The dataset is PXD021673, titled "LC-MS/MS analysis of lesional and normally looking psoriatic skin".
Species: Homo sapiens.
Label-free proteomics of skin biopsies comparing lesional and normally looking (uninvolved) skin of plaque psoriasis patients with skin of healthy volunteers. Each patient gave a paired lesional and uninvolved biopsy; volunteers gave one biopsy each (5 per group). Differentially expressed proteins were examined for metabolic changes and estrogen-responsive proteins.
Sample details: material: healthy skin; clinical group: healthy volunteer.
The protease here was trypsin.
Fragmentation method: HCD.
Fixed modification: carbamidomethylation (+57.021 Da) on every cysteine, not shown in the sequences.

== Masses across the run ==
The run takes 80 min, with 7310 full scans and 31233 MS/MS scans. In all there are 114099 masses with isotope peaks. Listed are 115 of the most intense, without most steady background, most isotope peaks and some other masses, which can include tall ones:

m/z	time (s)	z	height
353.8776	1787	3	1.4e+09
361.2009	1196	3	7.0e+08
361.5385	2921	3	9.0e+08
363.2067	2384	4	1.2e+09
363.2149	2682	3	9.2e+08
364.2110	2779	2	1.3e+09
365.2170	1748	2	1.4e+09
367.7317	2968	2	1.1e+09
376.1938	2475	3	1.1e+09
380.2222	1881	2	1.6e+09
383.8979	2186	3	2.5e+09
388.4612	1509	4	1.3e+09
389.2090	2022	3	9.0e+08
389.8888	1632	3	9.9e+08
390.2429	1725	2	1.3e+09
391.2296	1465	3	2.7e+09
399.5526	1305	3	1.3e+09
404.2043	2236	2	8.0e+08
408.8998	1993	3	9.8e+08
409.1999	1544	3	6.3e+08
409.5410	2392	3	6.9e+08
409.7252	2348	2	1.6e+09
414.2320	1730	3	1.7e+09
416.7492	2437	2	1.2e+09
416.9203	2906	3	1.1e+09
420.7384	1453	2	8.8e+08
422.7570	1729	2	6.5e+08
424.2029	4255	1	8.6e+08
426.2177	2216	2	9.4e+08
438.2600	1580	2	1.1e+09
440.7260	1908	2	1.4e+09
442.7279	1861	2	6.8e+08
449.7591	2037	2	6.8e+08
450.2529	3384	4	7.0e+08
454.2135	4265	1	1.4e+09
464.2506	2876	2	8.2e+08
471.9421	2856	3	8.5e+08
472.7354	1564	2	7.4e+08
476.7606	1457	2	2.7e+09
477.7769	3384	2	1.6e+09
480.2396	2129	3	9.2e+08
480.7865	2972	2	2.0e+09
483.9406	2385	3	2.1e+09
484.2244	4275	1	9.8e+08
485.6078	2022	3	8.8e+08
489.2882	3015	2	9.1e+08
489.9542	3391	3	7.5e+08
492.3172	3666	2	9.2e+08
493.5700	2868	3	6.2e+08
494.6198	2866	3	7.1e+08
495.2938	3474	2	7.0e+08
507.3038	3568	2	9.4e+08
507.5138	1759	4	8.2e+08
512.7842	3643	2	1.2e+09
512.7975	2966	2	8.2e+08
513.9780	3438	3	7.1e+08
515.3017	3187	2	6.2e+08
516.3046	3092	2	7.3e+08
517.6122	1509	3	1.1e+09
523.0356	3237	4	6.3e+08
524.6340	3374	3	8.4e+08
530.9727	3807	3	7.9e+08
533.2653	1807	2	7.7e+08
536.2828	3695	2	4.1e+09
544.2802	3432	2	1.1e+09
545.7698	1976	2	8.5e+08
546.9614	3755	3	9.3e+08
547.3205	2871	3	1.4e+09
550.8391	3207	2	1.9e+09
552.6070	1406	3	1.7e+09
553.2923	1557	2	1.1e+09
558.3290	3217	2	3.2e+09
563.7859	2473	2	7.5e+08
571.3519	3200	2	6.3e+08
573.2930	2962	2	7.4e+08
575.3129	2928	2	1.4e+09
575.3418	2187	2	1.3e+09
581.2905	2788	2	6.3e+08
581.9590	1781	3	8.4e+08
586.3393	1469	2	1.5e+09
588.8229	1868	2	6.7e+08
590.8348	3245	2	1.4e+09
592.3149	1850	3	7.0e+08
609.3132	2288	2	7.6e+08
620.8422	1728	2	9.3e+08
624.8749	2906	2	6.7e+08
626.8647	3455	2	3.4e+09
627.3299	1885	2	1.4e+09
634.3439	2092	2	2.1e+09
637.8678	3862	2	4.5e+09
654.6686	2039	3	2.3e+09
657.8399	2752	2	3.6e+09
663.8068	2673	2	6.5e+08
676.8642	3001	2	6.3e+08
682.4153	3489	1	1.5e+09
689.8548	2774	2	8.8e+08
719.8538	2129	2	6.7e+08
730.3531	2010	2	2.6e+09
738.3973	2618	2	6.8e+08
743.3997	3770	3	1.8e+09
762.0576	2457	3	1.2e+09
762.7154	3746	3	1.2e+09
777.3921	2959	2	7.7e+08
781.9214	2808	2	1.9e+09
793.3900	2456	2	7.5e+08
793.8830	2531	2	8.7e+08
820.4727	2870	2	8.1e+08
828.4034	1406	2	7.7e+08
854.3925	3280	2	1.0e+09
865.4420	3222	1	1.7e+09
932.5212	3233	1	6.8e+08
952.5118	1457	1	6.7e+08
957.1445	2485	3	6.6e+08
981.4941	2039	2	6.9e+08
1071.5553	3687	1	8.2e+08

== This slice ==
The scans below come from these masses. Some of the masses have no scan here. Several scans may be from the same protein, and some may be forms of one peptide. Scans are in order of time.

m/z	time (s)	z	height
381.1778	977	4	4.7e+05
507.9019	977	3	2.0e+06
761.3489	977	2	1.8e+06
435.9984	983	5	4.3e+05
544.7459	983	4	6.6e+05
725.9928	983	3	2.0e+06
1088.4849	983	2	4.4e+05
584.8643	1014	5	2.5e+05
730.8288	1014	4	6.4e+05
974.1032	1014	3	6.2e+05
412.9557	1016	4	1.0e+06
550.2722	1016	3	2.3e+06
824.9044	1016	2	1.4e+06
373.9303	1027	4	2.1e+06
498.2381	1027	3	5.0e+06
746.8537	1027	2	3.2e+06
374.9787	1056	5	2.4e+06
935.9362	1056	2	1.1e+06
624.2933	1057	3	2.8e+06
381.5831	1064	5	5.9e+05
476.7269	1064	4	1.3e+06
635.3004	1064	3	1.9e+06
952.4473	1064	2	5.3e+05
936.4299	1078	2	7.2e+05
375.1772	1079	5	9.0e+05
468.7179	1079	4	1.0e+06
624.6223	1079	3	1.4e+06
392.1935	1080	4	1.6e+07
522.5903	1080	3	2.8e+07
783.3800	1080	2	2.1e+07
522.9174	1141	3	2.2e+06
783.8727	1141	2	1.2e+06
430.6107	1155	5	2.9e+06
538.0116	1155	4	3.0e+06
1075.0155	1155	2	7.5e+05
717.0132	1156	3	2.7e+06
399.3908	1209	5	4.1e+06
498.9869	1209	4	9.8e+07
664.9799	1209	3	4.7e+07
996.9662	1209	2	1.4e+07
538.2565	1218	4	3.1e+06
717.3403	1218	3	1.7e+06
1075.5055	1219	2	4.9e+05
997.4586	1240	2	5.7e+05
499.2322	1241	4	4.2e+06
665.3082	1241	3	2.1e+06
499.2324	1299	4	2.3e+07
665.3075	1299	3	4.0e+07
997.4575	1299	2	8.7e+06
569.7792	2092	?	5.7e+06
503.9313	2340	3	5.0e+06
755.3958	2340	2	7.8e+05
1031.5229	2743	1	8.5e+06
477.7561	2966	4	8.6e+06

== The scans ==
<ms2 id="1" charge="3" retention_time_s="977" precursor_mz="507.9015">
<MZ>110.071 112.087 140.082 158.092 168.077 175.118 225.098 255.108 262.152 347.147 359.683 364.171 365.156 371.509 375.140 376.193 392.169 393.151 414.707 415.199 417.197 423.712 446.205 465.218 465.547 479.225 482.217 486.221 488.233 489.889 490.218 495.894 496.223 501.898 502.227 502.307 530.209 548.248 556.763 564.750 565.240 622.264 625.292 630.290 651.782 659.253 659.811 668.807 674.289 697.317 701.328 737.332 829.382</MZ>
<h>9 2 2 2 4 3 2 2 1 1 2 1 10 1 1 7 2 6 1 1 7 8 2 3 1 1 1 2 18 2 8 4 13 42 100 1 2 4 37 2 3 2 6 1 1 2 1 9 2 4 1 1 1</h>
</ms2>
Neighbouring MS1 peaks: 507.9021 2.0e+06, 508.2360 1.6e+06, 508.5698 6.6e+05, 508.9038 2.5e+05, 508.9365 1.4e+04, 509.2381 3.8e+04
Peak labels:
  175.118 y1 +R
  262.152 y2 +S
  376.193 y3 +N
  359.683 y6++ +ARD
  423.712 y7++ +Q
  488.233 y8++ +E
  556.763 y9++ +H
  625.292 y10++ +H
  417.197 y10+++
  668.807 y11++ +S
  446.205 y11+++
  697.317 y12++ +G
  465.218 y12+++
  674.289 b12++
  630.290 y5-NH3
  701.328 y6-NH3
  829.382 y7-NH3
  414.707 y7-H2O++
  415.199 y7-NH3++
  479.225 y8-H2O++
  548.248 y9-NH3++
  168.077 b2-H2O
  255.108 b3-H2O
  392.169 b4-H2O
  393.151 b4-NH3
  530.209 b5-NH3
  659.253 b6-NH3
  564.750 b10-H2O++
  565.240 b10-NH3++
  622.264 b11-NH3++
  158.092 a2
  501.898 parent-H2O+++
  502.227 parent-NH3+++
  225.098 int. SH
  110.071 imm H
  112.087 imm R-NH3
Suggested sequence: QGSHHEQARDNSR
Reliability: 99%
Close rivals: none
Protein: Filaggrin (FLG, P20930)

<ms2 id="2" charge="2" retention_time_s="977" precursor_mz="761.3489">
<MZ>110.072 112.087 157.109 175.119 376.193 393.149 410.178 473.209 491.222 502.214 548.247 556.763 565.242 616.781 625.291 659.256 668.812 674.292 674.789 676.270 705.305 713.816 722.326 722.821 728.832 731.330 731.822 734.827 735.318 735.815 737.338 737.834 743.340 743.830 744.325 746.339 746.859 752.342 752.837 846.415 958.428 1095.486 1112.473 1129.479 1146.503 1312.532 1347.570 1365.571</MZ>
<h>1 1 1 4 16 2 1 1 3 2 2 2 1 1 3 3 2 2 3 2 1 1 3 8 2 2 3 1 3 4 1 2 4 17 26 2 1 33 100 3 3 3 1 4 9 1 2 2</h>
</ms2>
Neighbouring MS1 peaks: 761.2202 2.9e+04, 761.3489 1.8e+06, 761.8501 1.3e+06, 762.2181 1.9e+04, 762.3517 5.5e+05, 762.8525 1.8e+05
Same neutral mass as scan 1, in a different charge state and at about the same time. Recurring here: scan 1's b12++, y1, y3, y9++, y10++ and y11++.
Peak labels:
  175.119 y1 +R
  376.193 y3 +NS
  491.222 y4 +D
  846.415 y7 +QAR
  556.763 y9++ +HE
  625.291 y10++ +H
  668.812 y11++ +S
  410.178 b4
  676.270 b6 +HE
  1146.503 b10
  1347.570 b12 +NS
  674.292 b12++
  157.109 y1-H2O
  473.209 y4-H2O
  958.428 y8-NH3
  1095.486 y9-NH3
  548.247 y9-NH3++
  616.781 y10-NH3++
  393.149 b4-NH3
  659.256 b6-NH3
  1129.479 b10-NH3
  565.242 b10-NH3++
  752.342 parent-H2O++
  752.837 parent-NH3++
  110.072 imm H
  112.087 imm R-NH3
  674.789 b12++ isotope
Suggested sequence: QGSHHEQARDNSR
Reliability: 99%
Close rivals: none
Protein: Filaggrin (FLG, P20930)

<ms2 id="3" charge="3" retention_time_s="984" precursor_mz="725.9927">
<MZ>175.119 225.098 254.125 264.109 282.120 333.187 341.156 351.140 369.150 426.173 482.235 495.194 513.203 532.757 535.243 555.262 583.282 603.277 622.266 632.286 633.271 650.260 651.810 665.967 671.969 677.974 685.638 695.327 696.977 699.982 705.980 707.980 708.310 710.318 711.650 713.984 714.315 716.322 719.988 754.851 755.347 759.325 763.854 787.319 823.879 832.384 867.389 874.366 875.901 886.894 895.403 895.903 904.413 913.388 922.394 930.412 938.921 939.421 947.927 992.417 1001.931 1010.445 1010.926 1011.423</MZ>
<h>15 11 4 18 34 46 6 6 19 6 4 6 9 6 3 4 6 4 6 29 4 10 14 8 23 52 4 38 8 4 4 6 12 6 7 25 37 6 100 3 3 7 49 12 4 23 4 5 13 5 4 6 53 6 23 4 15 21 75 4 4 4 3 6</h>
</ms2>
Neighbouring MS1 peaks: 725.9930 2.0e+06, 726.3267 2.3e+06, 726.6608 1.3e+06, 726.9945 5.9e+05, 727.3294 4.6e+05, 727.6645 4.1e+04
Peak labels:
  175.119 y1 +R
  333.187 y3 +AS
  535.243 y5 +SD
  482.235 y9++
  532.757 y10++ +T
  583.282 y11++ +T
  651.810 y12++ +H
  695.327 y13++ +S
  763.854 y14++ +H
  832.384 y15++ +H
  875.901 y16++ +S
  904.413 y17++ +G
  947.927 y18++ +S
  632.286 y18+++
  677.974 y19+++ +H
  696.977 y20+++ +G
  282.120 b3 +SGH
  369.150 b4 +S
  426.173 b5 +G
  513.203 b6 +S
  650.260 b7 +H
  787.319 b8 +H
  922.394 b18++
  754.851 y14-H2O++
  755.347 y14-NH3++
  823.879 y15-NH3++
  867.389 y16-NH3++
  895.403 y17-H2O++
  895.903 y17-NH3++
  938.921 y18-H2O++
  939.421 y18-NH3++
  264.109 b3-H2O
  351.140 b4-H2O
  495.194 b6-H2O
  913.388 b18-H2O++
  992.417 b20-H2O++
  254.125 a3
  341.156 a4
  622.266 a7
  759.325 a8
  719.988 parent-H2O+++
  225.098 int. HS
Suggested sequence: SGHSGSHHSHTTSQGRSDASR
Reliability: 99%
Close rivals: none
Protein: Filaggrin (FLG, P20930)

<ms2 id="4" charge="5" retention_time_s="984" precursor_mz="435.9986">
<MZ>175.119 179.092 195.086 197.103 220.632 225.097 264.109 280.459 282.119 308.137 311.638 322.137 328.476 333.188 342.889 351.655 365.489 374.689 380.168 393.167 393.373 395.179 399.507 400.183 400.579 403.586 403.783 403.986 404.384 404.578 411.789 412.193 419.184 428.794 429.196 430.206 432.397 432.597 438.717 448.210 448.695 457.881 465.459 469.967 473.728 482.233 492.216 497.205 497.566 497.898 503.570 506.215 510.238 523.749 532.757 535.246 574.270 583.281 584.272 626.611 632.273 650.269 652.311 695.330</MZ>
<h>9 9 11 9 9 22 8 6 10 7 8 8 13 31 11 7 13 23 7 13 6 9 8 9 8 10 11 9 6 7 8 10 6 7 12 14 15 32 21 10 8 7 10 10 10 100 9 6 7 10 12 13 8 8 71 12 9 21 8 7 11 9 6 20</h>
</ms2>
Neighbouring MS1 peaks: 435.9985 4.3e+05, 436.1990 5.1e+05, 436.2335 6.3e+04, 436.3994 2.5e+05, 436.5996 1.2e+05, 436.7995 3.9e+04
The same neutral mass as scan 3, at another charge and at about the same time. Shared peaks include scan 3's b7, y1, y3, y5, y9++, y10++, y11++ and y13++.
Peak labels:
  175.119 y1 +R
  333.188 y3 +AS
  448.210 y4 +D
  535.246 y5 +S
  374.689 y7++ +GR
  438.717 y8++ +Q
  482.233 y9++ +S
  532.757 y10++ +T
  583.281 y11++ +T
  695.330 y13++ +SH
  584.272 y16+++ +SHH
  282.119 b3 +SGH
  650.269 b7
  506.215 b10++ +HSH
  430.206 y4-H2O
  523.749 y10-H2O++
  574.270 y11-H2O++
  264.109 b3-H2O
  497.205 b10-H2O++
  432.397 parent-H2O^5
  432.597 parent-NH3^5
  195.086 int. GH
  197.103 int. HS-CO
  225.097 int. HS
Suggested sequence: SGHSGSHHSHTTSQGRSDASR
Reliability: 99%
Close rivals: none
Protein: Filaggrin (FLG, P20930)

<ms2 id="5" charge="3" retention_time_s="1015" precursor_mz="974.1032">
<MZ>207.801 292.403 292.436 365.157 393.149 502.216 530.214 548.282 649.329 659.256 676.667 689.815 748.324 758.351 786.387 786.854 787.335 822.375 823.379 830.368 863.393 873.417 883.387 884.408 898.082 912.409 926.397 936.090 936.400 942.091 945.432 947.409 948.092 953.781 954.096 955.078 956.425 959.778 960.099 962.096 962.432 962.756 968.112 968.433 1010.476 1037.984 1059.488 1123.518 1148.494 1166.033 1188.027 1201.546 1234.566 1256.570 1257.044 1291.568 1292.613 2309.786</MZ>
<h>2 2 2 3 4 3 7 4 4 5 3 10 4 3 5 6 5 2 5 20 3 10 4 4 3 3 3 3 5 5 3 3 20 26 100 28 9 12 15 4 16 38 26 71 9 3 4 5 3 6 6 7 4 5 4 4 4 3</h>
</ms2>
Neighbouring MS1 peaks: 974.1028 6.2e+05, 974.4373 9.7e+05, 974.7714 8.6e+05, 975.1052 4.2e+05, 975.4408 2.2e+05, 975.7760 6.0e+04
Peak labels:
  548.282 y5
  649.329 y6 +T
  786.387 y7 +H
  873.417 y8 +S
  1010.476 y9 +H
  1234.566 y11 +SH
  689.815 y13++ +SG
  758.351 y14++ +H
  786.854 y15++ +G
  830.368 y16++ +S
  912.409 y25+++
  393.149 b4-NH3
  530.214 b5-NH3
  659.256 b6-NH3
  947.409 b18-NH3++
  968.433 parent-NH3+++
Suggested sequence: QGSHHEQSVDRSGHSGSHHSHTTSQGR
Reliability: 90%
Close rivals: none
Protein: Filaggrin (FLG, P20930)

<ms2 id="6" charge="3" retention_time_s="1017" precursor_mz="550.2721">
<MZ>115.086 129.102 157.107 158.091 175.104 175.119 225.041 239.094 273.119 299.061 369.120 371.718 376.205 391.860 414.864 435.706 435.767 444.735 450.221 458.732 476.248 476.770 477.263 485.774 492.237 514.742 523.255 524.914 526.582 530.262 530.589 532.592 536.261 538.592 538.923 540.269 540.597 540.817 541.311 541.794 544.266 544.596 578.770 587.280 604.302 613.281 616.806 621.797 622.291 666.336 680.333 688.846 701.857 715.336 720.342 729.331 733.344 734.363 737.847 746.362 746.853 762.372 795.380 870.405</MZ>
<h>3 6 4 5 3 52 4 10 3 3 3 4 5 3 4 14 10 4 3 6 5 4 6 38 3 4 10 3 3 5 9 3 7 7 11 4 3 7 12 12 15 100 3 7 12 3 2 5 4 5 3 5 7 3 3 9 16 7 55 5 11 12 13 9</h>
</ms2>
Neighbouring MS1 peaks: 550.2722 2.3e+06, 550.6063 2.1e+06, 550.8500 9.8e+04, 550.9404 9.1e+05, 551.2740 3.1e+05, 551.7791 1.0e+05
Peak labels:
  175.119 y1 +R
  476.248 y4 +SVD
  604.302 y5 +Q
  733.344 y6 +E
  870.405 y7 +H
  435.706 y7++
  746.853 y13++
  458.732 b8++
  523.255 b9++ +E
  587.280 b10++ +Q
  680.333 b12++ +SV
  737.847 b13++ +D
  157.107 y1-H2O
  158.091 y1-NH3
  273.119 y2-NH3
  715.336 y6-H2O
  762.372 b7-NH3
  450.221 b8-NH3++
  514.742 b9-NH3++
  578.770 b10-NH3++
  621.797 b11-H2O++
  622.291 b11-NH3++
  729.331 b13-NH3++
  544.266 parent-H2O+++
  544.596 parent-NH3+++
Suggested sequence: RGRQGSHHEQSVDR
Reliability: 99%
Close rivals: none
Protein: Filaggrin (FLG, P20930)

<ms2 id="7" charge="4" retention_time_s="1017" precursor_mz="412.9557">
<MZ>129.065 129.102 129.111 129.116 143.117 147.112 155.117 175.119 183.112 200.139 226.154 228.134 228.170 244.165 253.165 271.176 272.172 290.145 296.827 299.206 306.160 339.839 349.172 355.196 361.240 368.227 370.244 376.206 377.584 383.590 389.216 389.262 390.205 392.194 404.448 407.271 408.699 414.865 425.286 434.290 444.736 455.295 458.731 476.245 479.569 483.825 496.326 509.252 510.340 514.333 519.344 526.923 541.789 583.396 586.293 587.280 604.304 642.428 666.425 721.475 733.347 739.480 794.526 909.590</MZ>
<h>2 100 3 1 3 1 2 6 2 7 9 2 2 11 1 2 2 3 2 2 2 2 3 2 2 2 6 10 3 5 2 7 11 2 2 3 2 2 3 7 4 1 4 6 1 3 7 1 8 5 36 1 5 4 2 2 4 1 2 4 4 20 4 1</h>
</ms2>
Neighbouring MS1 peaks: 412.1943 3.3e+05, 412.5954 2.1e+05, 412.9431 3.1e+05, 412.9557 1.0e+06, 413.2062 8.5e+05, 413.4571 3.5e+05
The same neutral mass as scan 6, in a different charge state and at about the same time. The peaks in common include scan 6's b8++, b10++, y1, y4, y5 and y6.
Peak labels:
  175.119 y1 +R
  290.145 y2 +D
  389.216 y3 +V
  476.245 y4 +S
  604.304 y5 +Q
  733.347 y6 +E
  390.205 b7++
  458.731 b8++ +H
  306.160 b8+++
  349.172 b9+++ +E
  587.280 b10++ +Q
  586.293 y5-H2O
  129.111 a1
  408.699 parent-NH3++++
Suggested sequence: RGRQGSHHEQSVDR
Reliability: 90%
Close rivals: none
Protein: Filaggrin (FLG, P20930)

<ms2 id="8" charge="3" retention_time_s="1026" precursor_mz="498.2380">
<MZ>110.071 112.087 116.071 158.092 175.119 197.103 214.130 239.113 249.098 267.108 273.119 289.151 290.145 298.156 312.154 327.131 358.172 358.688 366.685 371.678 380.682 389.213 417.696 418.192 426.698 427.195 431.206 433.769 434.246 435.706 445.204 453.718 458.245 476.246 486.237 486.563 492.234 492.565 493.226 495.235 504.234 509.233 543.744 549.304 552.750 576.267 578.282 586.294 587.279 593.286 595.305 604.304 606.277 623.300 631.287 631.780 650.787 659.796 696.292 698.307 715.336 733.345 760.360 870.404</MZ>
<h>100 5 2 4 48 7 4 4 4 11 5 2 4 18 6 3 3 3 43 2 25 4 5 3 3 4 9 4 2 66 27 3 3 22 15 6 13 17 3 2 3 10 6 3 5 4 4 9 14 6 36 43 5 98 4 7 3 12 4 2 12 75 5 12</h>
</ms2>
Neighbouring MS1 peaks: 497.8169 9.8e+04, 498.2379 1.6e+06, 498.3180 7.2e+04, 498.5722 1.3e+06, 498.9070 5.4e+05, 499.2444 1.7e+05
Against scan 7, the neutral mass is about 156.10 Da lighter. Recurring here: that scan's y1, y2, y3, y4, y5 and y6. Moved by the same mass, divided by the ion's charge: scan 7's b7++ to 312.154 (b6++ here), b8++ to 380.682 (b7++ here), b10++ to 509.233 (b9++ here).
Peak labels:
  175.119 y1 +R
  290.145 y2 +D
  389.213 y3 +V
  476.246 y4 +S
  604.304 y5 +Q
  733.345 y6 +E
  870.404 y7 +H
  435.706 y7++
  504.234 y8++ +H
  576.267 y10++ +GS
  214.130 b2 +GR
  486.237 b5 +QGS
  623.300 b6 +H
  312.154 b6++
  760.360 b7 +H
  380.682 b7++
  445.204 b8++ +E
  509.233 b9++ +Q
  552.750 b10++ +S
  659.796 b12++ +VD
  158.092 y1-NH3
  273.119 y2-NH3
  586.294 y5-H2O
  587.279 y5-NH3
  715.336 y6-H2O
  358.172 y6-H2O++
  426.698 y7-H2O++
  427.195 y7-NH3++
  495.235 y8-H2O++
  631.287 y11-H2O++
  631.780 y11-NH3++
  197.103 b2-NH3
  606.277 b6-NH3
  371.678 b7-H2O++
  543.744 b10-H2O++
  650.787 b12-H2O++
  458.245 a5
  595.305 a6
  492.234 parent-H2O+++
  492.565 parent-NH3+++
  239.113 int. HE-CO
  249.098 int. HE-H2O
  267.108 int. HE
  110.071 imm H
  112.087 imm R-NH3
Suggested sequence: GRQGSHHEQSVDR
Reliability: 99%
Close rivals: none
Protein: Filaggrin (FLG, P20930)

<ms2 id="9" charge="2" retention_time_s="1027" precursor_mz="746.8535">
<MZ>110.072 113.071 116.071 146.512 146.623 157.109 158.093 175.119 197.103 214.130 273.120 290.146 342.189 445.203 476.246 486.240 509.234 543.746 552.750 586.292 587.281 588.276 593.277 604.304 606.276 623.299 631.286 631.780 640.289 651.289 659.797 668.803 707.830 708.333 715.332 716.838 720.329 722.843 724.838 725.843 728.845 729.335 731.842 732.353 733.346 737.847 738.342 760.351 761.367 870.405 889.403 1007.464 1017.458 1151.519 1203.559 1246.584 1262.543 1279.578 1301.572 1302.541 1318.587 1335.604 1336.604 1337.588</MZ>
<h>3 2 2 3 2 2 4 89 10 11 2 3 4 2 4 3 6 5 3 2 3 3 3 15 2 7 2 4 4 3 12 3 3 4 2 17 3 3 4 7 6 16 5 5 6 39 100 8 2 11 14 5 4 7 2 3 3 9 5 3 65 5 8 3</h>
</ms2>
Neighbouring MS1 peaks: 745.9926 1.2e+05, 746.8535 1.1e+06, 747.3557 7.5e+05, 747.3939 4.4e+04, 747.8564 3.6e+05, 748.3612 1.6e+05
The same neutral mass as scan 8, at another charge and at about the same time. Recurring here: scan 8's b10++, b12++, y1, y2, y4, y5, y6 and y7.
Peak labels:
  175.119 y1 +R
  290.146 y2 +D
  476.246 y4 +SV
  604.304 y5 +Q
  733.346 y6 +E
  870.405 y7 +H
  1007.464 y8 +H
  1151.519 y10 +GS
  1279.578 y11 +Q
  640.289 y11++
  214.130 b2 +GR
  342.189 b3 +Q
  486.240 b5 +GS
  623.299 b6 +H
  760.351 b7 +H
  889.403 b8 +E
  445.203 b8++
  1017.458 b9 +Q
  509.234 b9++
  552.750 b10++ +S
  1203.559 b11 +V
  1318.587 b12 +D
  659.797 b12++
  157.109 y1-H2O
  158.093 y1-NH3
  273.120 y2-NH3
  586.292 y5-H2O
  587.281 y5-NH3
  715.332 y6-H2O
  1262.543 y11-NH3
  631.286 y11-H2O++
  631.780 y11-NH3++
  197.103 b2-NH3
  606.276 b6-NH3
  543.746 b10-H2O++
  593.277 b11-H2O++
  1301.572 b12-NH3
  651.289 b12-NH3++
  737.847 parent-H2O++
  738.342 parent-NH3++
  110.072 imm H
Suggested sequence: GRQGSHHEQSVDR
Reliability: 99%
Close rivals: none
Protein: Filaggrin (FLG, P20930)

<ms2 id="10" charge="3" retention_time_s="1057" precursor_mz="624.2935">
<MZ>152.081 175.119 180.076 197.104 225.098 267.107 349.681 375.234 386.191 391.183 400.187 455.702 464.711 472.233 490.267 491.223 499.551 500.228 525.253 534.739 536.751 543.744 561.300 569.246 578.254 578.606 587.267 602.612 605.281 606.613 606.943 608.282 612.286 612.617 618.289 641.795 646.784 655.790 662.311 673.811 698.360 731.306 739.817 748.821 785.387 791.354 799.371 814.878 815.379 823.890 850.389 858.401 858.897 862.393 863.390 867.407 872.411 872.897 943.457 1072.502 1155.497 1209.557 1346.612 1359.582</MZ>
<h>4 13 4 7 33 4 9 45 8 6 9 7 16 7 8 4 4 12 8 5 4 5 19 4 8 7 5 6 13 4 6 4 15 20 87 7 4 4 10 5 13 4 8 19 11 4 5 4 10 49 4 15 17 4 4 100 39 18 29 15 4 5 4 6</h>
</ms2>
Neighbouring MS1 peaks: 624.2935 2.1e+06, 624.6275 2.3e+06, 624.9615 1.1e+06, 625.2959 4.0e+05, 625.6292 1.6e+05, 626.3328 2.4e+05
Peak labels:
  175.119 y1 +R
  375.234 y3 +IS
  490.267 y4 +D
  561.300 y5 +A
  698.360 y6 +H
  349.681 y6++
  785.387 y7 +S
  943.457 y9 +AS
  472.233 y9++
  1072.502 y10 +E
  536.751 y10++
  1209.557 y11 +H
  605.281 y11++
  1346.612 y12 +H
  673.811 y12++
  823.890 y15++ +GSR
  867.407 y16++ +S
  578.606 y16+++
  225.098 b2 +HS
  525.253 b5 +GSR
  662.311 b6 +H
  799.371 b7 +H
  400.187 b7++
  464.711 b8++ +E
  500.228 b9++ +A
  543.744 b10++ +S
  587.267 b11++ +S
  655.790 b12++ +H
  748.821 b14++ +AD
  814.878 y15-H2O++
  815.379 y15-NH3++
  858.401 y16-H2O++
  858.897 y16-NH3++
  391.183 b7-H2O++
  455.702 b8-H2O++
  491.223 b9-H2O++
  534.739 b10-H2O++
  1155.497 b11-H2O
  578.254 b11-H2O++
  646.784 b12-H2O++
  739.817 b14-H2O++
  197.104 a2
  618.289 parent-H2O+++
  267.107 int. HE
Suggested sequence: HSGSRHHEASSHADISR
Reliability: 99%
Close rivals: none
Protein: Filaggrin (FLG, P20930)

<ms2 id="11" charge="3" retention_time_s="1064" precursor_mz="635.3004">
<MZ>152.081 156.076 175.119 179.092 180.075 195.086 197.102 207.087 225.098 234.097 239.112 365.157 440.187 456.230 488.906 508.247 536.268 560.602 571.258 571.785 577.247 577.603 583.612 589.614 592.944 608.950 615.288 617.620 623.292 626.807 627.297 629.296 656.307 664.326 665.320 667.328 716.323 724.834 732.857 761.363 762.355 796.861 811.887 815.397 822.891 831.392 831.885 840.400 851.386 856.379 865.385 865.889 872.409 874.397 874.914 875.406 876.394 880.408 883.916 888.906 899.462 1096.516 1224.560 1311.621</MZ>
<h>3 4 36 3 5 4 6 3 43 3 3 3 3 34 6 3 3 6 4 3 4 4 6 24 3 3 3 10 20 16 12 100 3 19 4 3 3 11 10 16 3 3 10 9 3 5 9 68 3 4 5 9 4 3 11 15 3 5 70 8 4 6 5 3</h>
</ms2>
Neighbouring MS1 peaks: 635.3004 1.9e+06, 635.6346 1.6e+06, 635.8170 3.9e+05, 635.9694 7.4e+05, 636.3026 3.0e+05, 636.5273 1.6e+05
Peak labels:
  175.119 y1 +R
  456.230 y4 +SGH
  571.258 y5 +D
  536.268 y10++
  571.785 y11++ +A
  664.326 y13++ +GQ
  732.857 y14++ +H
  761.363 y15++ +G
  811.887 y16++ +T
  840.400 y17++ +G
  560.602 y17+++
  883.916 y18++ +S
  589.614 y18+++
  225.098 b2 +HS
  440.187 b5 +GTG
  577.247 b6 +H
  724.834 b15++
  796.861 b17++ +SG
  865.385 b18++ +H
  626.807 y12-H2O++
  627.297 y12-NH3++
  831.392 y17-H2O++
  831.885 y17-NH3++
  874.914 y18-H2O++
  875.406 y18-NH3++
  207.087 b2-H2O
  365.157 b4-H2O
  716.323 b15-NH3++
  856.379 b18-H2O++
  197.102 a2
  629.296 parent-H2O+++
  195.086 int. GH
  865.889 b18++ isotope
Suggested sequence: HSGTGHGQASSAVRDSGHR
Reliability: 99%
Close rivals: none
Protein: Filaggrin (FLG, P20930)

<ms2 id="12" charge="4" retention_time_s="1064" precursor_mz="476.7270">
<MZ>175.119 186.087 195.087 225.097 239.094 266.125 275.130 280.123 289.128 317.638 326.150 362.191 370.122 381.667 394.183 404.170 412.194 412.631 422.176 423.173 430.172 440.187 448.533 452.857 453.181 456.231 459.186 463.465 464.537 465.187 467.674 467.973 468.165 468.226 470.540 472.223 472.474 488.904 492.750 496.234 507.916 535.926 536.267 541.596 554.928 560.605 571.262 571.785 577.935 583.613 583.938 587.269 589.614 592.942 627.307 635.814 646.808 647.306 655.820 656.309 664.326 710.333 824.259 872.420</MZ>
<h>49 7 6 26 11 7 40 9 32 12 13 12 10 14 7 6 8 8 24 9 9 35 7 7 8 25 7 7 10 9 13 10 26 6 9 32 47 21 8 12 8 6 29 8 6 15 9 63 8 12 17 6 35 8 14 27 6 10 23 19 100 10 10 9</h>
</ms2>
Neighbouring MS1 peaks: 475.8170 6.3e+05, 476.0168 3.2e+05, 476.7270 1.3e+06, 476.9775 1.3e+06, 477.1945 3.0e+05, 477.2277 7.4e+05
The same neutral mass as scan 11, in a different charge state and at about the same time. Recurring here: scan 11's y1, y4, y5, y10++, y11++, y13++, y17+++ and y18+++.
Peak labels:
  175.119 y1 +R
  456.231 y4 +SGH
  571.262 y5 +D
  492.750 y9++
  536.267 y10++ +S
  571.785 y11++ +A
  635.814 y12++ +Q
  664.326 y13++ +G
  488.904 y14+++ +H
  507.916 y15+++ +G
  541.596 y16+++ +T
  560.605 y17+++ +G
  589.614 y18+++ +S
  225.097 b2 +HS
  440.187 b5 +GTG
  289.128 b6++ +H
  317.638 b7++ +G
  381.667 b8++ +Q
  710.333 y6-NH3
  627.307 y12-NH3++
  655.820 y13-NH3++
  422.176 b5-H2O
  280.123 b6-H2O++
  412.194 a5
  472.223 parent-H2O++++
  472.474 parent-NH3++++
  186.087 int. GQ
  195.087 int. GH
  394.183 int. HGQA
Suggested sequence: HSGTGHGQASSAVRDSGHR
Reliability: 99%
Close rivals: none
Protein: Filaggrin (FLG, P20930)

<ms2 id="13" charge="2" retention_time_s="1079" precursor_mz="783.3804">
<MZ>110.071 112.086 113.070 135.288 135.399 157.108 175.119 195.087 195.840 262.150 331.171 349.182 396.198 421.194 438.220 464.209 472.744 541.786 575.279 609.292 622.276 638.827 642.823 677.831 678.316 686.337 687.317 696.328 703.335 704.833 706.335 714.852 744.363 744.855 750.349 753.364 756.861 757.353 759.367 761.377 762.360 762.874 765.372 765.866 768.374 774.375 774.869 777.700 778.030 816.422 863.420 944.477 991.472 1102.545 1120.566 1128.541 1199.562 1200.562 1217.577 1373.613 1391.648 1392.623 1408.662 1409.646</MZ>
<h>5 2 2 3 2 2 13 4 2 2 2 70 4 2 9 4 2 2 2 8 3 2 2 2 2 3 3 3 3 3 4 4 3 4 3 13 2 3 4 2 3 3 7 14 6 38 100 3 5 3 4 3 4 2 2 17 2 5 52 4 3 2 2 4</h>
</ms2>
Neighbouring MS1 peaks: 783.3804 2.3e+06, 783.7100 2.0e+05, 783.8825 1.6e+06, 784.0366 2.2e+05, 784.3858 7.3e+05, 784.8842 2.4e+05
Peak labels:
  175.119 y1 +R
  262.150 y2 +S
  349.182 y3 +S
  464.209 y4 +D
  622.276 y6 +SA
  863.420 y8 +LQ
  991.472 y9 +Q
  1128.541 y10 +H
  642.823 y11++ +R
  686.337 y12++ +S
  714.852 y13++ +G
  195.087 b2 +HG
  438.220 b4 +SR
  575.279 b5 +H
  703.335 b6 +Q
  816.422 b7 +L
  944.477 b8 +Q
  472.744 b8++
  1102.545 b10 +SA
  1217.577 b11 +D
  609.292 b11++
  1391.648 b13 +SS
  696.328 b13++
  157.108 y1-H2O
  331.171 y3-H2O
  677.831 y12-NH3++
  706.335 y13-NH3++
  421.194 b4-NH3
  1199.562 b11-H2O
  1200.562 b11-NH3
  1373.613 b13-H2O
  687.317 b13-H2O++
  774.375 parent-H2O++
  774.869 parent-NH3++
  110.071 imm H
  112.086 imm R-NH3
Suggested sequence: HGSRHQLQSADSSR
Reliability: 99%
Close rivals: none
Protein: Filaggrin (FLG, P20930)

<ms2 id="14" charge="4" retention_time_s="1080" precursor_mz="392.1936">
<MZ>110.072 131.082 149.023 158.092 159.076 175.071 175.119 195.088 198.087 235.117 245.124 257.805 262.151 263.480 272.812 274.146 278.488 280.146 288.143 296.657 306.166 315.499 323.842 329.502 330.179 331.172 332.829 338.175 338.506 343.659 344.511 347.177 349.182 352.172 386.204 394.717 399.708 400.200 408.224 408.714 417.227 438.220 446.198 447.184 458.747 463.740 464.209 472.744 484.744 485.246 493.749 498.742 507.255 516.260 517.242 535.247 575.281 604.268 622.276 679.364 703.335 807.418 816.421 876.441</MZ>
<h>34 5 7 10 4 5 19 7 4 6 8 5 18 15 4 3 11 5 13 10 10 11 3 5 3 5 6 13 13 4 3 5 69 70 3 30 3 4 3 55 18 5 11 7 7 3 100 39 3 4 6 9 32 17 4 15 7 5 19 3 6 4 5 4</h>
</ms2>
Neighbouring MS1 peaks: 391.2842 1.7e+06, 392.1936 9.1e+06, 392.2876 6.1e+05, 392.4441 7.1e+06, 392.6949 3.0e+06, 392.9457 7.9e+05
Same neutral mass as scan 13, at another charge and at about the same time. The peaks in common include scan 13's b6, b7, b8++, y1, y2, y3, y4 and y6.
Peak labels:
  175.119 y1 +R
  262.151 y2 +S
  349.182 y3 +S
  464.209 y4 +D
  535.247 y5 +A
  622.276 y6 +S
  195.088 b2 +HG
  438.220 b4 +SR
  575.281 b5 +H
  288.143 b5++
  703.335 b6 +Q
  352.172 b6++
  235.117 b6+++
  816.421 b7 +L
  408.714 b7++
  272.812 b7+++
  472.744 b8++ +Q
  315.499 b8+++
  516.260 b9++ +S
  344.511 b9+++
  158.092 y1-NH3
  245.124 y2-NH3
  331.172 y3-H2O
  446.198 y4-H2O
  447.184 y4-NH3
  604.268 y6-H2O
  343.659 b6-NH3++
  399.708 b7-H2O++
  400.200 b7-NH3++
  463.740 b8-H2O++
  507.255 b9-H2O++
  131.082 int. SA-CO
  159.076 int. SA
  175.071 int. SS
  110.072 imm H
Suggested sequence: HGSRHQLQSADSSR
Reliability: 99%
Close rivals: none
Protein: Filaggrin (FLG, P20930)

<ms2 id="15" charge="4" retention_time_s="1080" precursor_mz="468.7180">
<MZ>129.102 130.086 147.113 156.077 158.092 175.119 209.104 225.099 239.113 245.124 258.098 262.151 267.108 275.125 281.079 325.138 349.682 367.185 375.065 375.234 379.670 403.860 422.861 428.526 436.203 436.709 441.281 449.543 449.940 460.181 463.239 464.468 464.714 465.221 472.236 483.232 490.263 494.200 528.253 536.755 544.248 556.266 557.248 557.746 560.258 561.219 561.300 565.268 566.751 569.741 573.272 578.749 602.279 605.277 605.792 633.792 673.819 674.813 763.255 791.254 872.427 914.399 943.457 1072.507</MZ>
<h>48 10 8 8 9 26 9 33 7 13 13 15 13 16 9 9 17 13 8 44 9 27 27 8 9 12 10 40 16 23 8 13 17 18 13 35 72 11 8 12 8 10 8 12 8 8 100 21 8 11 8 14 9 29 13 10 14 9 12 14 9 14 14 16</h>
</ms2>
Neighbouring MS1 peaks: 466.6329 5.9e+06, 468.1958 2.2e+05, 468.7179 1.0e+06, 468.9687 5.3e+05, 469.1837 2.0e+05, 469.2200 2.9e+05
Peak labels:
  175.119 y1 +R
  262.151 y2 +S
  375.234 y3 +I
  490.263 y4 +D
  561.300 y5 +A
  349.682 y6++ +H
  872.427 y8 +SS
  436.709 y8++
  943.457 y9 +A
  472.236 y9++
  1072.507 y10 +E
  536.755 y10++
  605.277 y11++ +H
  403.860 y11+++
  673.819 y12++ +H
  449.543 y12+++
  225.099 b2 +HS
  464.714 b8++
  158.092 y1-NH3
  245.124 y2-NH3
  578.749 b11-NH3++
  209.104 int. HA
  239.113 int. HE-CO
  267.108 int. HE
  275.125 int. HH
Suggested sequence: HSGSRHHEASSHADISR isolated at M+1
Reliability: 90%
Close rivals: none
Protein: Filaggrin (FLG, P20930)

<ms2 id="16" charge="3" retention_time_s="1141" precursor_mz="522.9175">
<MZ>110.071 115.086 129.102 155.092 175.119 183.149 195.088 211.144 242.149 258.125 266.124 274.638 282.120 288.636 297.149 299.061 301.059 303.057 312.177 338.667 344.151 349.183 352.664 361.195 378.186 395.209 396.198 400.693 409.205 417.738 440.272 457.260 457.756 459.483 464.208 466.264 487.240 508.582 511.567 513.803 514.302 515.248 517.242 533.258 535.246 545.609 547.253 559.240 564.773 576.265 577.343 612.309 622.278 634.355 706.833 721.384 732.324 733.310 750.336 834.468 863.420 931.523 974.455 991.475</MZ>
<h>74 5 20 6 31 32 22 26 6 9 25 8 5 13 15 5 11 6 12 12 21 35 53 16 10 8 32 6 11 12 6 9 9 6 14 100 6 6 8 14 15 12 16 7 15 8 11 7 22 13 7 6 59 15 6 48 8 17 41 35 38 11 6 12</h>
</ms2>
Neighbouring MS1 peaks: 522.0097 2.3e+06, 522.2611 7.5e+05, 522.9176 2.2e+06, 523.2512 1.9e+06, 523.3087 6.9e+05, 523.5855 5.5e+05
Relative to scan 13, the neutral mass is about 0.98 Da heavier. Shared peaks include that scan's b2, y1, y3, y4, y6, y8 and y9. Moved by the same mass: that scan's b5 to 576.265.
Peak labels:
  175.119 y1 +R
  349.183 y3 +SS
  464.208 y4 +D
  535.246 y5 +A
  622.278 y6 +S
  750.336 y7 +Q
  863.420 y8 +L
  991.475 y9 +Q
  564.773 y10++ +H
  195.088 b2 +HG
  282.120 b3 +S
  576.265 b5 +R(cit)H
  288.636 b5++
  352.664 b6++ +Q
  409.205 b7++ +L
  732.324 y7-H2O
  733.310 y7-NH3
  974.455 y9-NH3
  487.240 y9-H2O++
  706.833 y13-NH3++
  559.240 b5-NH3
  344.151 b6-NH3++
  400.693 b7-NH3++
  517.242 parent-NH3+++
  242.149 int. QL
  266.124 int. HQ
  110.071 imm H
Suggested sequence: HGSR(cit)HQLQSADSSR
Reliability: 90%
Close rivals: none
Protein: Filaggrin (FLG, P20930)

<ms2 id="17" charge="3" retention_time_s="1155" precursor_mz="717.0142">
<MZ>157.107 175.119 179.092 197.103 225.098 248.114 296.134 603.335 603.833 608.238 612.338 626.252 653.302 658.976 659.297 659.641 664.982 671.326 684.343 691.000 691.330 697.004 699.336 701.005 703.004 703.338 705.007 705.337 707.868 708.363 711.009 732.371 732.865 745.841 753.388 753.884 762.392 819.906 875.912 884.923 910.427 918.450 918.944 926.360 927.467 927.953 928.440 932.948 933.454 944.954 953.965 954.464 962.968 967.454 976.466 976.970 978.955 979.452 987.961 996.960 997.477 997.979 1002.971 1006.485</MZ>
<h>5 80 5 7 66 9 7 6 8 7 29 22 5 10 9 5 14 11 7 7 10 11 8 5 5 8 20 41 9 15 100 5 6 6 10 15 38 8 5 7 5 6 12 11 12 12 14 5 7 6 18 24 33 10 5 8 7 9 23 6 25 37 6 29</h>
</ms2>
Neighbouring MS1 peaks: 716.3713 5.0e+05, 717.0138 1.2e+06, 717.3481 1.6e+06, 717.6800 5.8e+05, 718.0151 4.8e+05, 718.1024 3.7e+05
Peak labels:
  175.119 y1 +R
  612.338 y11++
  762.392 y14++ +GQD
  819.906 y15++ +D
  962.968 y18++ +ASQ
  1006.485 y19++ +S
  671.326 y19+++
  225.098 b2 +HS
  296.134 b3 +A
  626.252 b6 +SQD
  926.360 b9 +GQD
  745.841 b14++
  987.961 b19++
  157.107 y1-H2O
  603.335 y11-H2O++
  753.388 y14-H2O++
  753.884 y14-NH3++
  918.450 y17-H2O++
  918.944 y17-NH3++
  953.965 y18-H2O++
  954.464 y18-NH3++
  997.477 y19-H2O++
  997.979 y19-NH3++
  608.238 b6-H2O
  978.955 b19-H2O++
  979.452 b19-NH3++
  197.103 a2
  711.009 parent-H2O+++
  603.833 y11-H2O++ isotope
Suggested sequence: HSASQDGQDTIRGHPGSSRR
Reliability: 90%
Close rivals: none
Protein: Filaggrin (FLG, P20930)

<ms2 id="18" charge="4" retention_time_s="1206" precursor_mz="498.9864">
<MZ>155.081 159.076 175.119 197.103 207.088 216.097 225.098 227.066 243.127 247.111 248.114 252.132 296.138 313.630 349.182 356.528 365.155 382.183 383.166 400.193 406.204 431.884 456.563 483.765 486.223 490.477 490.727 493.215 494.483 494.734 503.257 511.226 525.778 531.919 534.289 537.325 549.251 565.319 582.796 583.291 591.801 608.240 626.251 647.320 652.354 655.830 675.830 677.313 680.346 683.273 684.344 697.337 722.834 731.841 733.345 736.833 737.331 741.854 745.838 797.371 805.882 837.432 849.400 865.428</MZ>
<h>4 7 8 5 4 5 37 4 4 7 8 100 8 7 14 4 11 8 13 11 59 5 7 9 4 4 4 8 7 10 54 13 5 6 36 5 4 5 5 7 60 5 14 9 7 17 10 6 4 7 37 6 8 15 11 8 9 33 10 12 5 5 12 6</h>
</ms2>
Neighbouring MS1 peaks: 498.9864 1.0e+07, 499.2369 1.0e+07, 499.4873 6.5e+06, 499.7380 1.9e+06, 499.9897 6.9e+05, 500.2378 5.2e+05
Relative to scan 17, this peptide measures about 156.10 Da lighter. Shared peaks include scan 17's b2, b3, b6, b14++ and y1. Shifted by that mass, divided by the ion's charge: scan 17's y11++ to 534.289 (y10++ here), y14++ to 684.344 (y13++ here), y15++ to 741.854 (y14++ here).
Peak labels:
  175.119 y1 +R
  349.182 y3 +SS
  406.204 y4 +G
  503.257 y5 +P
  252.132 y5++
  697.337 y7 +GH
  483.765 y9++ +IR
  534.289 y10++ +T
  356.528 y10+++
  591.801 y11++ +D
  655.830 y12++ +Q
  684.344 y13++ +G
  456.563 y13+++
  741.854 y14++ +D
  805.882 y15++ +Q
  849.400 y16++ +S
  225.098 b2 +HS
  296.138 b3 +A
  383.166 b4 +S
  511.226 b5 +Q
  626.251 b6 +D
  313.630 b6++
  683.273 b7 +G
  677.313 b13++
  745.838 b14++ +H
  243.127 y5-H2O++
  525.778 y10-NH3++
  582.796 y11-H2O++
  583.291 y11-NH3++
  647.320 y12-NH3++
  675.830 y13-NH3++
  733.345 y14-NH3++
  797.371 y15-NH3++
  207.088 b2-H2O
  365.155 b4-H2O
  493.215 b5-H2O
  247.111 b5-H2O++
  608.240 b6-H2O
  736.833 b14-H2O++
  737.331 b14-NH3++
  197.103 a2
  494.483 parent-H2O++++
  494.734 parent-NH3++++
  155.081 int. PG
  159.076 int. SA
  216.097 int. SQ
Suggested sequence: HSASQDGQDTIRGHPGSSR
Reliability: 99%
Close rivals: none
Protein: Filaggrin (FLG, P20930)

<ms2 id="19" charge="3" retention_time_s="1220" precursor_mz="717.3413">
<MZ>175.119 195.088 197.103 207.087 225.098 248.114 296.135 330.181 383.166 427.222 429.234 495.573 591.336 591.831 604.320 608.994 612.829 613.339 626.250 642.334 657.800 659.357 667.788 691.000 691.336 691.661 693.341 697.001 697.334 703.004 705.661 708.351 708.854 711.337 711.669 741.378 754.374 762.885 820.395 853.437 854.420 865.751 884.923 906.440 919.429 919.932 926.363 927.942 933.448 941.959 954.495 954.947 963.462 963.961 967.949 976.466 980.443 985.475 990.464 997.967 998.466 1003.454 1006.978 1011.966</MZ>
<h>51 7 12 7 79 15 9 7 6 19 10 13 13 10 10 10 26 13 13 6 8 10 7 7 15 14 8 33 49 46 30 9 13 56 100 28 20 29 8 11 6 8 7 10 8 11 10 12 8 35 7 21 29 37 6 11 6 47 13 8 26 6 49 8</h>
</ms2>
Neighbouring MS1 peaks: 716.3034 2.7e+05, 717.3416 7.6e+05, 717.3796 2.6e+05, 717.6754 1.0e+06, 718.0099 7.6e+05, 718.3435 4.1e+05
Compared with scan 17, this peptide measures about 0.98 Da heavier. Recurring here: that scan's b2, b3, b6, b9 and y1. Moved by the same mass, divided by the ion's charge: that scan's y11++ to 612.829, y14++ to 762.885, y15++ to 820.395, y18++ to 963.462, y19++ to 1006.978.
Peak labels:
  175.119 y1 +R
  659.357 y6
  330.181 y6++
  853.437 y8 +GH
  427.222 y8++
  612.829 y11++ +TIR(cit)
  762.885 y14++ +GQD
  820.395 y15++ +D
  927.942 y17++ +SQ
  963.462 y18++ +A
  1006.978 y19++ +S
  225.098 b2 +HS
  296.135 b3 +A
  383.166 b4 +S
  626.250 b6 +QD
  926.363 b9 +GQD
  642.334 y6-NH3
  604.320 y11-NH3++
  754.374 y14-NH3++
  919.429 y17-NH3++
  954.947 y18-NH3++
  997.967 y19-H2O++
  998.466 y19-NH3++
  207.087 b2-H2O
  197.103 a2
  711.337 parent-H2O+++
  711.669 parent-NH3+++
  195.088 int. GH
  919.932 y17-NH3++ isotope
  963.961 y18++ isotope
Suggested sequence: HSASQDGQDTIR(cit)GHPGSSRR
Reliability: 85%
Close rivals: none
Protein: Filaggrin (FLG, P20930)

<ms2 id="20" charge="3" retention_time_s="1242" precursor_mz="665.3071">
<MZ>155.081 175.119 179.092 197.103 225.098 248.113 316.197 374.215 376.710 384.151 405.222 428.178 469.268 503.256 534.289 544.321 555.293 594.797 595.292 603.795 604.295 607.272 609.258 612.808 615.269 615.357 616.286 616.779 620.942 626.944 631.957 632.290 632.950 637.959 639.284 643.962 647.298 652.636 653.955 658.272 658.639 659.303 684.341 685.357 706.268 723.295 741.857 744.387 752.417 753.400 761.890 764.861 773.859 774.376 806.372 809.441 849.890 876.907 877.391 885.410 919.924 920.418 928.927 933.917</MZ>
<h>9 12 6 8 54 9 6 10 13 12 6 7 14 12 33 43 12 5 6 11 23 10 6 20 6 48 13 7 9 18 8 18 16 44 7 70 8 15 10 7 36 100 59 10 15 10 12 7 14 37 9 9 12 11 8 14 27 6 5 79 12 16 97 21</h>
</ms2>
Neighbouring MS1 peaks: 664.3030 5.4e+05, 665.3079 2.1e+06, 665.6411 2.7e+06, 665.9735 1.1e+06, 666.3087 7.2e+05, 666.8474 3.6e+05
Compared with scan 18, the neutral mass is about 0.98 Da heavier. Recurring here: that scan's b2, y1, y5, y10++, y13++ and y14++. Moved by the same mass, divided by the ion's charge: that scan's y15++ to 806.372, y16++ to 849.890.
Peak labels:
  175.119 y1 +R
  503.256 y5
  534.289 y10++
  684.341 y13++ +GQD
  741.857 y14++ +D
  806.372 y15++ +Q(deam)
  849.890 y16++ +S
  885.410 y17++ +A
  928.927 y18++ +S
  225.098 b2 +HS
  919.924 y18-H2O++
  920.418 y18-NH3++
  197.103 a2
  659.303 parent-H2O+++
  155.081 int. PG
Suggested sequence: HSASQ(deam)DGQDTIRGHPGSSR
Reliability: 95%
Close rivals: none
Protein: Filaggrin (FLG, P20930)

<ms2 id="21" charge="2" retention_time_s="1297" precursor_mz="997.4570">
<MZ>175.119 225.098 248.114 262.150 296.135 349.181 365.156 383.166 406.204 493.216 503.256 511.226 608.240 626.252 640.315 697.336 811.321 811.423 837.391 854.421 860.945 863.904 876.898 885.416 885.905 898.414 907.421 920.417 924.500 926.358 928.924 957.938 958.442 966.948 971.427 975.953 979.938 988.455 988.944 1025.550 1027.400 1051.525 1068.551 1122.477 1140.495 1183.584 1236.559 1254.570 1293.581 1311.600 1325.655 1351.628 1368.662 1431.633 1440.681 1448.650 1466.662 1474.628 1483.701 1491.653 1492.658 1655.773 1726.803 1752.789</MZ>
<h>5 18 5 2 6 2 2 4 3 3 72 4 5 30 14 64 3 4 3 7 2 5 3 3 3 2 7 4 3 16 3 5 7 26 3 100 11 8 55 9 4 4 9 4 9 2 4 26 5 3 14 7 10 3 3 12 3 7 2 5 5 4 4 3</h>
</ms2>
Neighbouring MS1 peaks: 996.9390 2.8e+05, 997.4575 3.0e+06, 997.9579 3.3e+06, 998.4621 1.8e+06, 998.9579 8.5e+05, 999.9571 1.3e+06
Same neutral mass as scan 20, at another charge. A modification may sit on another residue here, which would move the fragments between the two sites. Shared peaks include that scan's b2, y1, y5, y17++ and y18++.
Peak labels:
  175.119 y1 +R
  262.150 y2 +S
  349.181 y3 +S
  406.204 y4 +G
  503.256 y5 +P
  640.315 y6 +H
  697.336 y7 +G
  854.421 y8 +R(cit)
  1068.551 y10 +TI
  1183.584 y11 +D
  1368.662 y13 +GQ
  885.416 y17++
  928.924 y18++ +S
  225.098 b2 +HS
  296.135 b3 +A
  383.166 b4 +S
  511.226 b5 +Q
  626.252 b6 +D
  926.358 b9 +GQD
  1027.400 b10 +T
  1140.495 b11 +I
  1491.653 b14 +R(cit)GH
  837.391 y8-NH3
  1051.525 y10-NH3
  1351.628 y13-NH3
  1466.662 y14-NH3
  1752.789 y17-NH3
  876.898 y17-NH3++
  920.417 y18-NH3++
  365.156 b4-H2O
  493.216 b5-H2O
  608.240 b6-H2O
  1122.477 b11-H2O
  1474.628 b14-NH3
  988.455 parent-H2O++
  988.944 parent-NH3++
  1492.658 b14 isotope
Suggested sequence: HSASQDGQDTIR(cit)GHPGSSR
Reliability: 90%
Close rivals: none
Protein: Filaggrin (FLG, P20930)

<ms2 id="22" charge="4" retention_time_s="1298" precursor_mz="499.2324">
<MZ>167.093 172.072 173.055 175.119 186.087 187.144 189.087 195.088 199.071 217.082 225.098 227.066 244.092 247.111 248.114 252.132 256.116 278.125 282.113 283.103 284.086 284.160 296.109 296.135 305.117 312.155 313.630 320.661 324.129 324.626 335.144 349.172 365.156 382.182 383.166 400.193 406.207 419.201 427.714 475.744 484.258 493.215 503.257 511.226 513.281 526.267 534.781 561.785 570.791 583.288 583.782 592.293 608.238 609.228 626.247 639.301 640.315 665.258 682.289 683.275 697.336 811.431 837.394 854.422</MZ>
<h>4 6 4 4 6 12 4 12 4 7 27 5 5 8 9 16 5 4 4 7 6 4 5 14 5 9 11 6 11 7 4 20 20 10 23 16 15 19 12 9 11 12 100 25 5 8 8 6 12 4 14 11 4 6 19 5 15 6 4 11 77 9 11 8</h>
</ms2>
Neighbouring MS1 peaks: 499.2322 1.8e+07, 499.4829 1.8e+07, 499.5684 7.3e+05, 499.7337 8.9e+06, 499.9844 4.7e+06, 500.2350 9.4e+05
The same neutral mass as scan 20, in a different charge state. A modification may sit on another residue here, which would move the fragments between the two sites. Shared peaks include that scan's b2, y1 and y5.
Peak labels:
  175.119 y1 +R
  406.207 y4 +GSS
  503.257 y5 +P
  252.132 y5++
  640.315 y6 +H
  320.661 y6++
  697.336 y7 +G
  349.172 y7++
  854.422 y8 +R(cit)
  427.714 y8++
  484.258 y9++ +I
  534.781 y10++ +T
  592.293 y11++ +D
  225.098 b2 +HS
  296.135 b3 +A
  383.166 b4 +S
  511.226 b5 +Q
  256.116 b5++
  626.247 b6 +D
  313.630 b6++
  683.275 b7 +G
  837.394 y8-NH3
  419.201 y8-NH3++
  475.744 y9-NH3++
  526.267 y10-NH3++
  583.288 y11-H2O++
  583.782 y11-NH3++
  278.125 b3-H2O
  365.156 b4-H2O
  493.215 b5-H2O
  247.111 b5-H2O++
  608.238 b6-H2O
  609.228 b6-NH3
  305.117 b6-NH3++
  665.258 b7-H2O
  167.093 int. GH-CO
  173.055 int. DG
  186.087 int. GQ
  189.087 int. DT-CO
  195.088 int. GH
  199.071 int. DT-H2O
  217.082 int. DT
  244.092 int. QD
Suggested sequence: HSASQDGQDTIR(cit)GHPGSSR
Reliability: 90%
Close rivals: none
Protein: Filaggrin (FLG, P20930)

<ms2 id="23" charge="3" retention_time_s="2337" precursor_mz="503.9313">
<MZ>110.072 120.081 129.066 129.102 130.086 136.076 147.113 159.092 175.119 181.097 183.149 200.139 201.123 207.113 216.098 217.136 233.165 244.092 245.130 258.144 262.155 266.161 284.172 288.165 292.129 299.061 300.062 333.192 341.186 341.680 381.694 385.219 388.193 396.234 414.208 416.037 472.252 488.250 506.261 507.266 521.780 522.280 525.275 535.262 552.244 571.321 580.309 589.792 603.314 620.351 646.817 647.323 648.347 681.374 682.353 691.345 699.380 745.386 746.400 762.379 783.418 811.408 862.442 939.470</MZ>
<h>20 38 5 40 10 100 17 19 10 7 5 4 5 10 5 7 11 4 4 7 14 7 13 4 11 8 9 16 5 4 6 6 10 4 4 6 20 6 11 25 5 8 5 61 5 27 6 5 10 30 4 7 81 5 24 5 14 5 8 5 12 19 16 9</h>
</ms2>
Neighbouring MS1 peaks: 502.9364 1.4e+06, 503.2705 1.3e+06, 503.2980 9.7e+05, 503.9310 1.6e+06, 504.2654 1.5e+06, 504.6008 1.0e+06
Peak labels:
  147.113 y1 +K
  284.172 y2 +H
  385.219 y3 +T
  472.252 y4 +S
  571.321 y5 +V
  699.380 y6 +Q
  862.442 y7 +Y
  388.193 b4
  535.262 b5 +F
  648.347 b6 +L
  811.408 b7 +Y
  939.470 b8 +Q
  129.102 y1-H2O
  130.086 y1-NH3
  266.161 y2-H2O
  681.374 y6-H2O
  341.186 y6-H2O++
  341.680 y6-NH3++
  507.266 a5
  620.351 a6
  783.418 a7
  292.129 int. YQ
  110.072 imm H
  120.081 imm F
  136.076 imm Y
Suggested sequence: RSGSFLYQVSTHK
Reliability: 99%
Close rivals: none
Protein: Filaggrin (FLG, P20930)

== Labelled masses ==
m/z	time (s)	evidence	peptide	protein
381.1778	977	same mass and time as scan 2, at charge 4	QGSHHEQARDNSR	FLG
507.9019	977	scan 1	QGSHHEQARDNSR	FLG
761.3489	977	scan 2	QGSHHEQARDNSR	FLG
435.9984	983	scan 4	SGHSGSHHSHTTSQGRSDASR	FLG
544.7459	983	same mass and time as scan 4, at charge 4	SGHSGSHHSHTTSQGRSDASR	FLG
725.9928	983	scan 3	SGHSGSHHSHTTSQGRSDASR	FLG
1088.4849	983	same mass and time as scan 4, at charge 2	SGHSGSHHSHTTSQGRSDASR	FLG
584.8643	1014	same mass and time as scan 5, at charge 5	QGSHHEQSVDRSGHSGSHHSHTTSQGR	FLG
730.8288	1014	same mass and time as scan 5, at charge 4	QGSHHEQSVDRSGHSGSHHSHTTSQGR	FLG
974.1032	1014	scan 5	QGSHHEQSVDRSGHSGSHHSHTTSQGR	FLG
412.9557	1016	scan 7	RGRQGSHHEQSVDR	FLG
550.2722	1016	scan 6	RGRQGSHHEQSVDR	FLG
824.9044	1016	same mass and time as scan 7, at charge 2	RGRQGSHHEQSVDR	FLG
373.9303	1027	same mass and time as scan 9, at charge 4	GRQGSHHEQSVDR	FLG
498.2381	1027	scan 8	GRQGSHHEQSVDR	FLG
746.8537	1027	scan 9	GRQGSHHEQSVDR	FLG
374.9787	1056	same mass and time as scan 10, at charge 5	HSGSRHHEASSHADISR	FLG
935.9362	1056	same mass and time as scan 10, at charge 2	HSGSRHHEASSHADISR	FLG
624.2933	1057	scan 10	HSGSRHHEASSHADISR	FLG
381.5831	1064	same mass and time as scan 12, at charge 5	HSGTGHGQASSAVRDSGHR	FLG
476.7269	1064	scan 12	HSGTGHGQASSAVRDSGHR	FLG
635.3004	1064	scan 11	HSGTGHGQASSAVRDSGHR	FLG
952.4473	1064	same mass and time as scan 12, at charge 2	HSGTGHGQASSAVRDSGHR	FLG
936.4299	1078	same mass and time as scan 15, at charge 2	HSGSRHHEASSHADISR isolated at M+1	FLG
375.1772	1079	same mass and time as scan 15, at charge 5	HSGSRHHEASSHADISR isolated at M+1	FLG
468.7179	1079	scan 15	HSGSRHHEASSHADISR isolated at M+1	FLG
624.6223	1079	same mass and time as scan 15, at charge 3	HSGSRHHEASSHADISR isolated at M+1	FLG
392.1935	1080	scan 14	HGSRHQLQSADSSR	FLG
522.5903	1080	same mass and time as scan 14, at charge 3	HGSRHQLQSADSSR	FLG
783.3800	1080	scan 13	HGSRHQLQSADSSR	FLG
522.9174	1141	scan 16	HGSR(cit)HQLQSADSSR	FLG
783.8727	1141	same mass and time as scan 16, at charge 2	HGSR(cit)HQLQSADSSR	FLG
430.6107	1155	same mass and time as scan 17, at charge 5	HSASQDGQDTIRGHPGSSRR	FLG
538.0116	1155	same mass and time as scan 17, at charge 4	HSASQDGQDTIRGHPGSSRR	FLG
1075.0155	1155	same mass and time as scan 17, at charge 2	HSASQDGQDTIRGHPGSSRR	FLG
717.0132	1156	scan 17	HSASQDGQDTIRGHPGSSRR	FLG
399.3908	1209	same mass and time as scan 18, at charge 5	HSASQDGQDTIRGHPGSSR	FLG
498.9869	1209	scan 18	HSASQDGQDTIRGHPGSSR	FLG
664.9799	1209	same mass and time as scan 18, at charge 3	HSASQDGQDTIRGHPGSSR	FLG
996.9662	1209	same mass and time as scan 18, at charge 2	HSASQDGQDTIRGHPGSSR	FLG
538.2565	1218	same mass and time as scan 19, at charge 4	HSASQDGQDTIR(cit)GHPGSSRR	FLG
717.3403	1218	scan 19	HSASQDGQDTIR(cit)GHPGSSRR	FLG
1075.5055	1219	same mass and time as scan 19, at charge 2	HSASQDGQDTIR(cit)GHPGSSRR	FLG
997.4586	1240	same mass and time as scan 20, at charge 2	HSASQ(deam)DGQDTIRGHPGSSR	FLG
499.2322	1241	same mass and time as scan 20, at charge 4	HSASQ(deam)DGQDTIRGHPGSSR	FLG
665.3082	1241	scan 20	HSASQ(deam)DGQDTIRGHPGSSR	FLG
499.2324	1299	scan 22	HSASQDGQDTIR(cit)GHPGSSR	FLG
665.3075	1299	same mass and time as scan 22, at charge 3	HSASQDGQDTIR(cit)GHPGSSR	FLG
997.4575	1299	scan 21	HSASQDGQDTIR(cit)GHPGSSR	FLG
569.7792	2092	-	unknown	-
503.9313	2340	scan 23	RSGSFLYQVSTHK	FLG
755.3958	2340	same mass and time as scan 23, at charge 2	RSGSFLYQVSTHK	FLG
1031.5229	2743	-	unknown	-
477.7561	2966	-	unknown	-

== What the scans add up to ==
- Scans 1, 2, 3, 4, 5, 6, 7, 8, 9, 10, 11, 12, 13, 14, 15, 16, 17, 18, 19, 20, 21, 22 and 23: 11 peptides of Filaggrin (FLG, P20930). These scans cover residues 708-740, 789-801, 818-884 and 908-924 of its 4061 residues.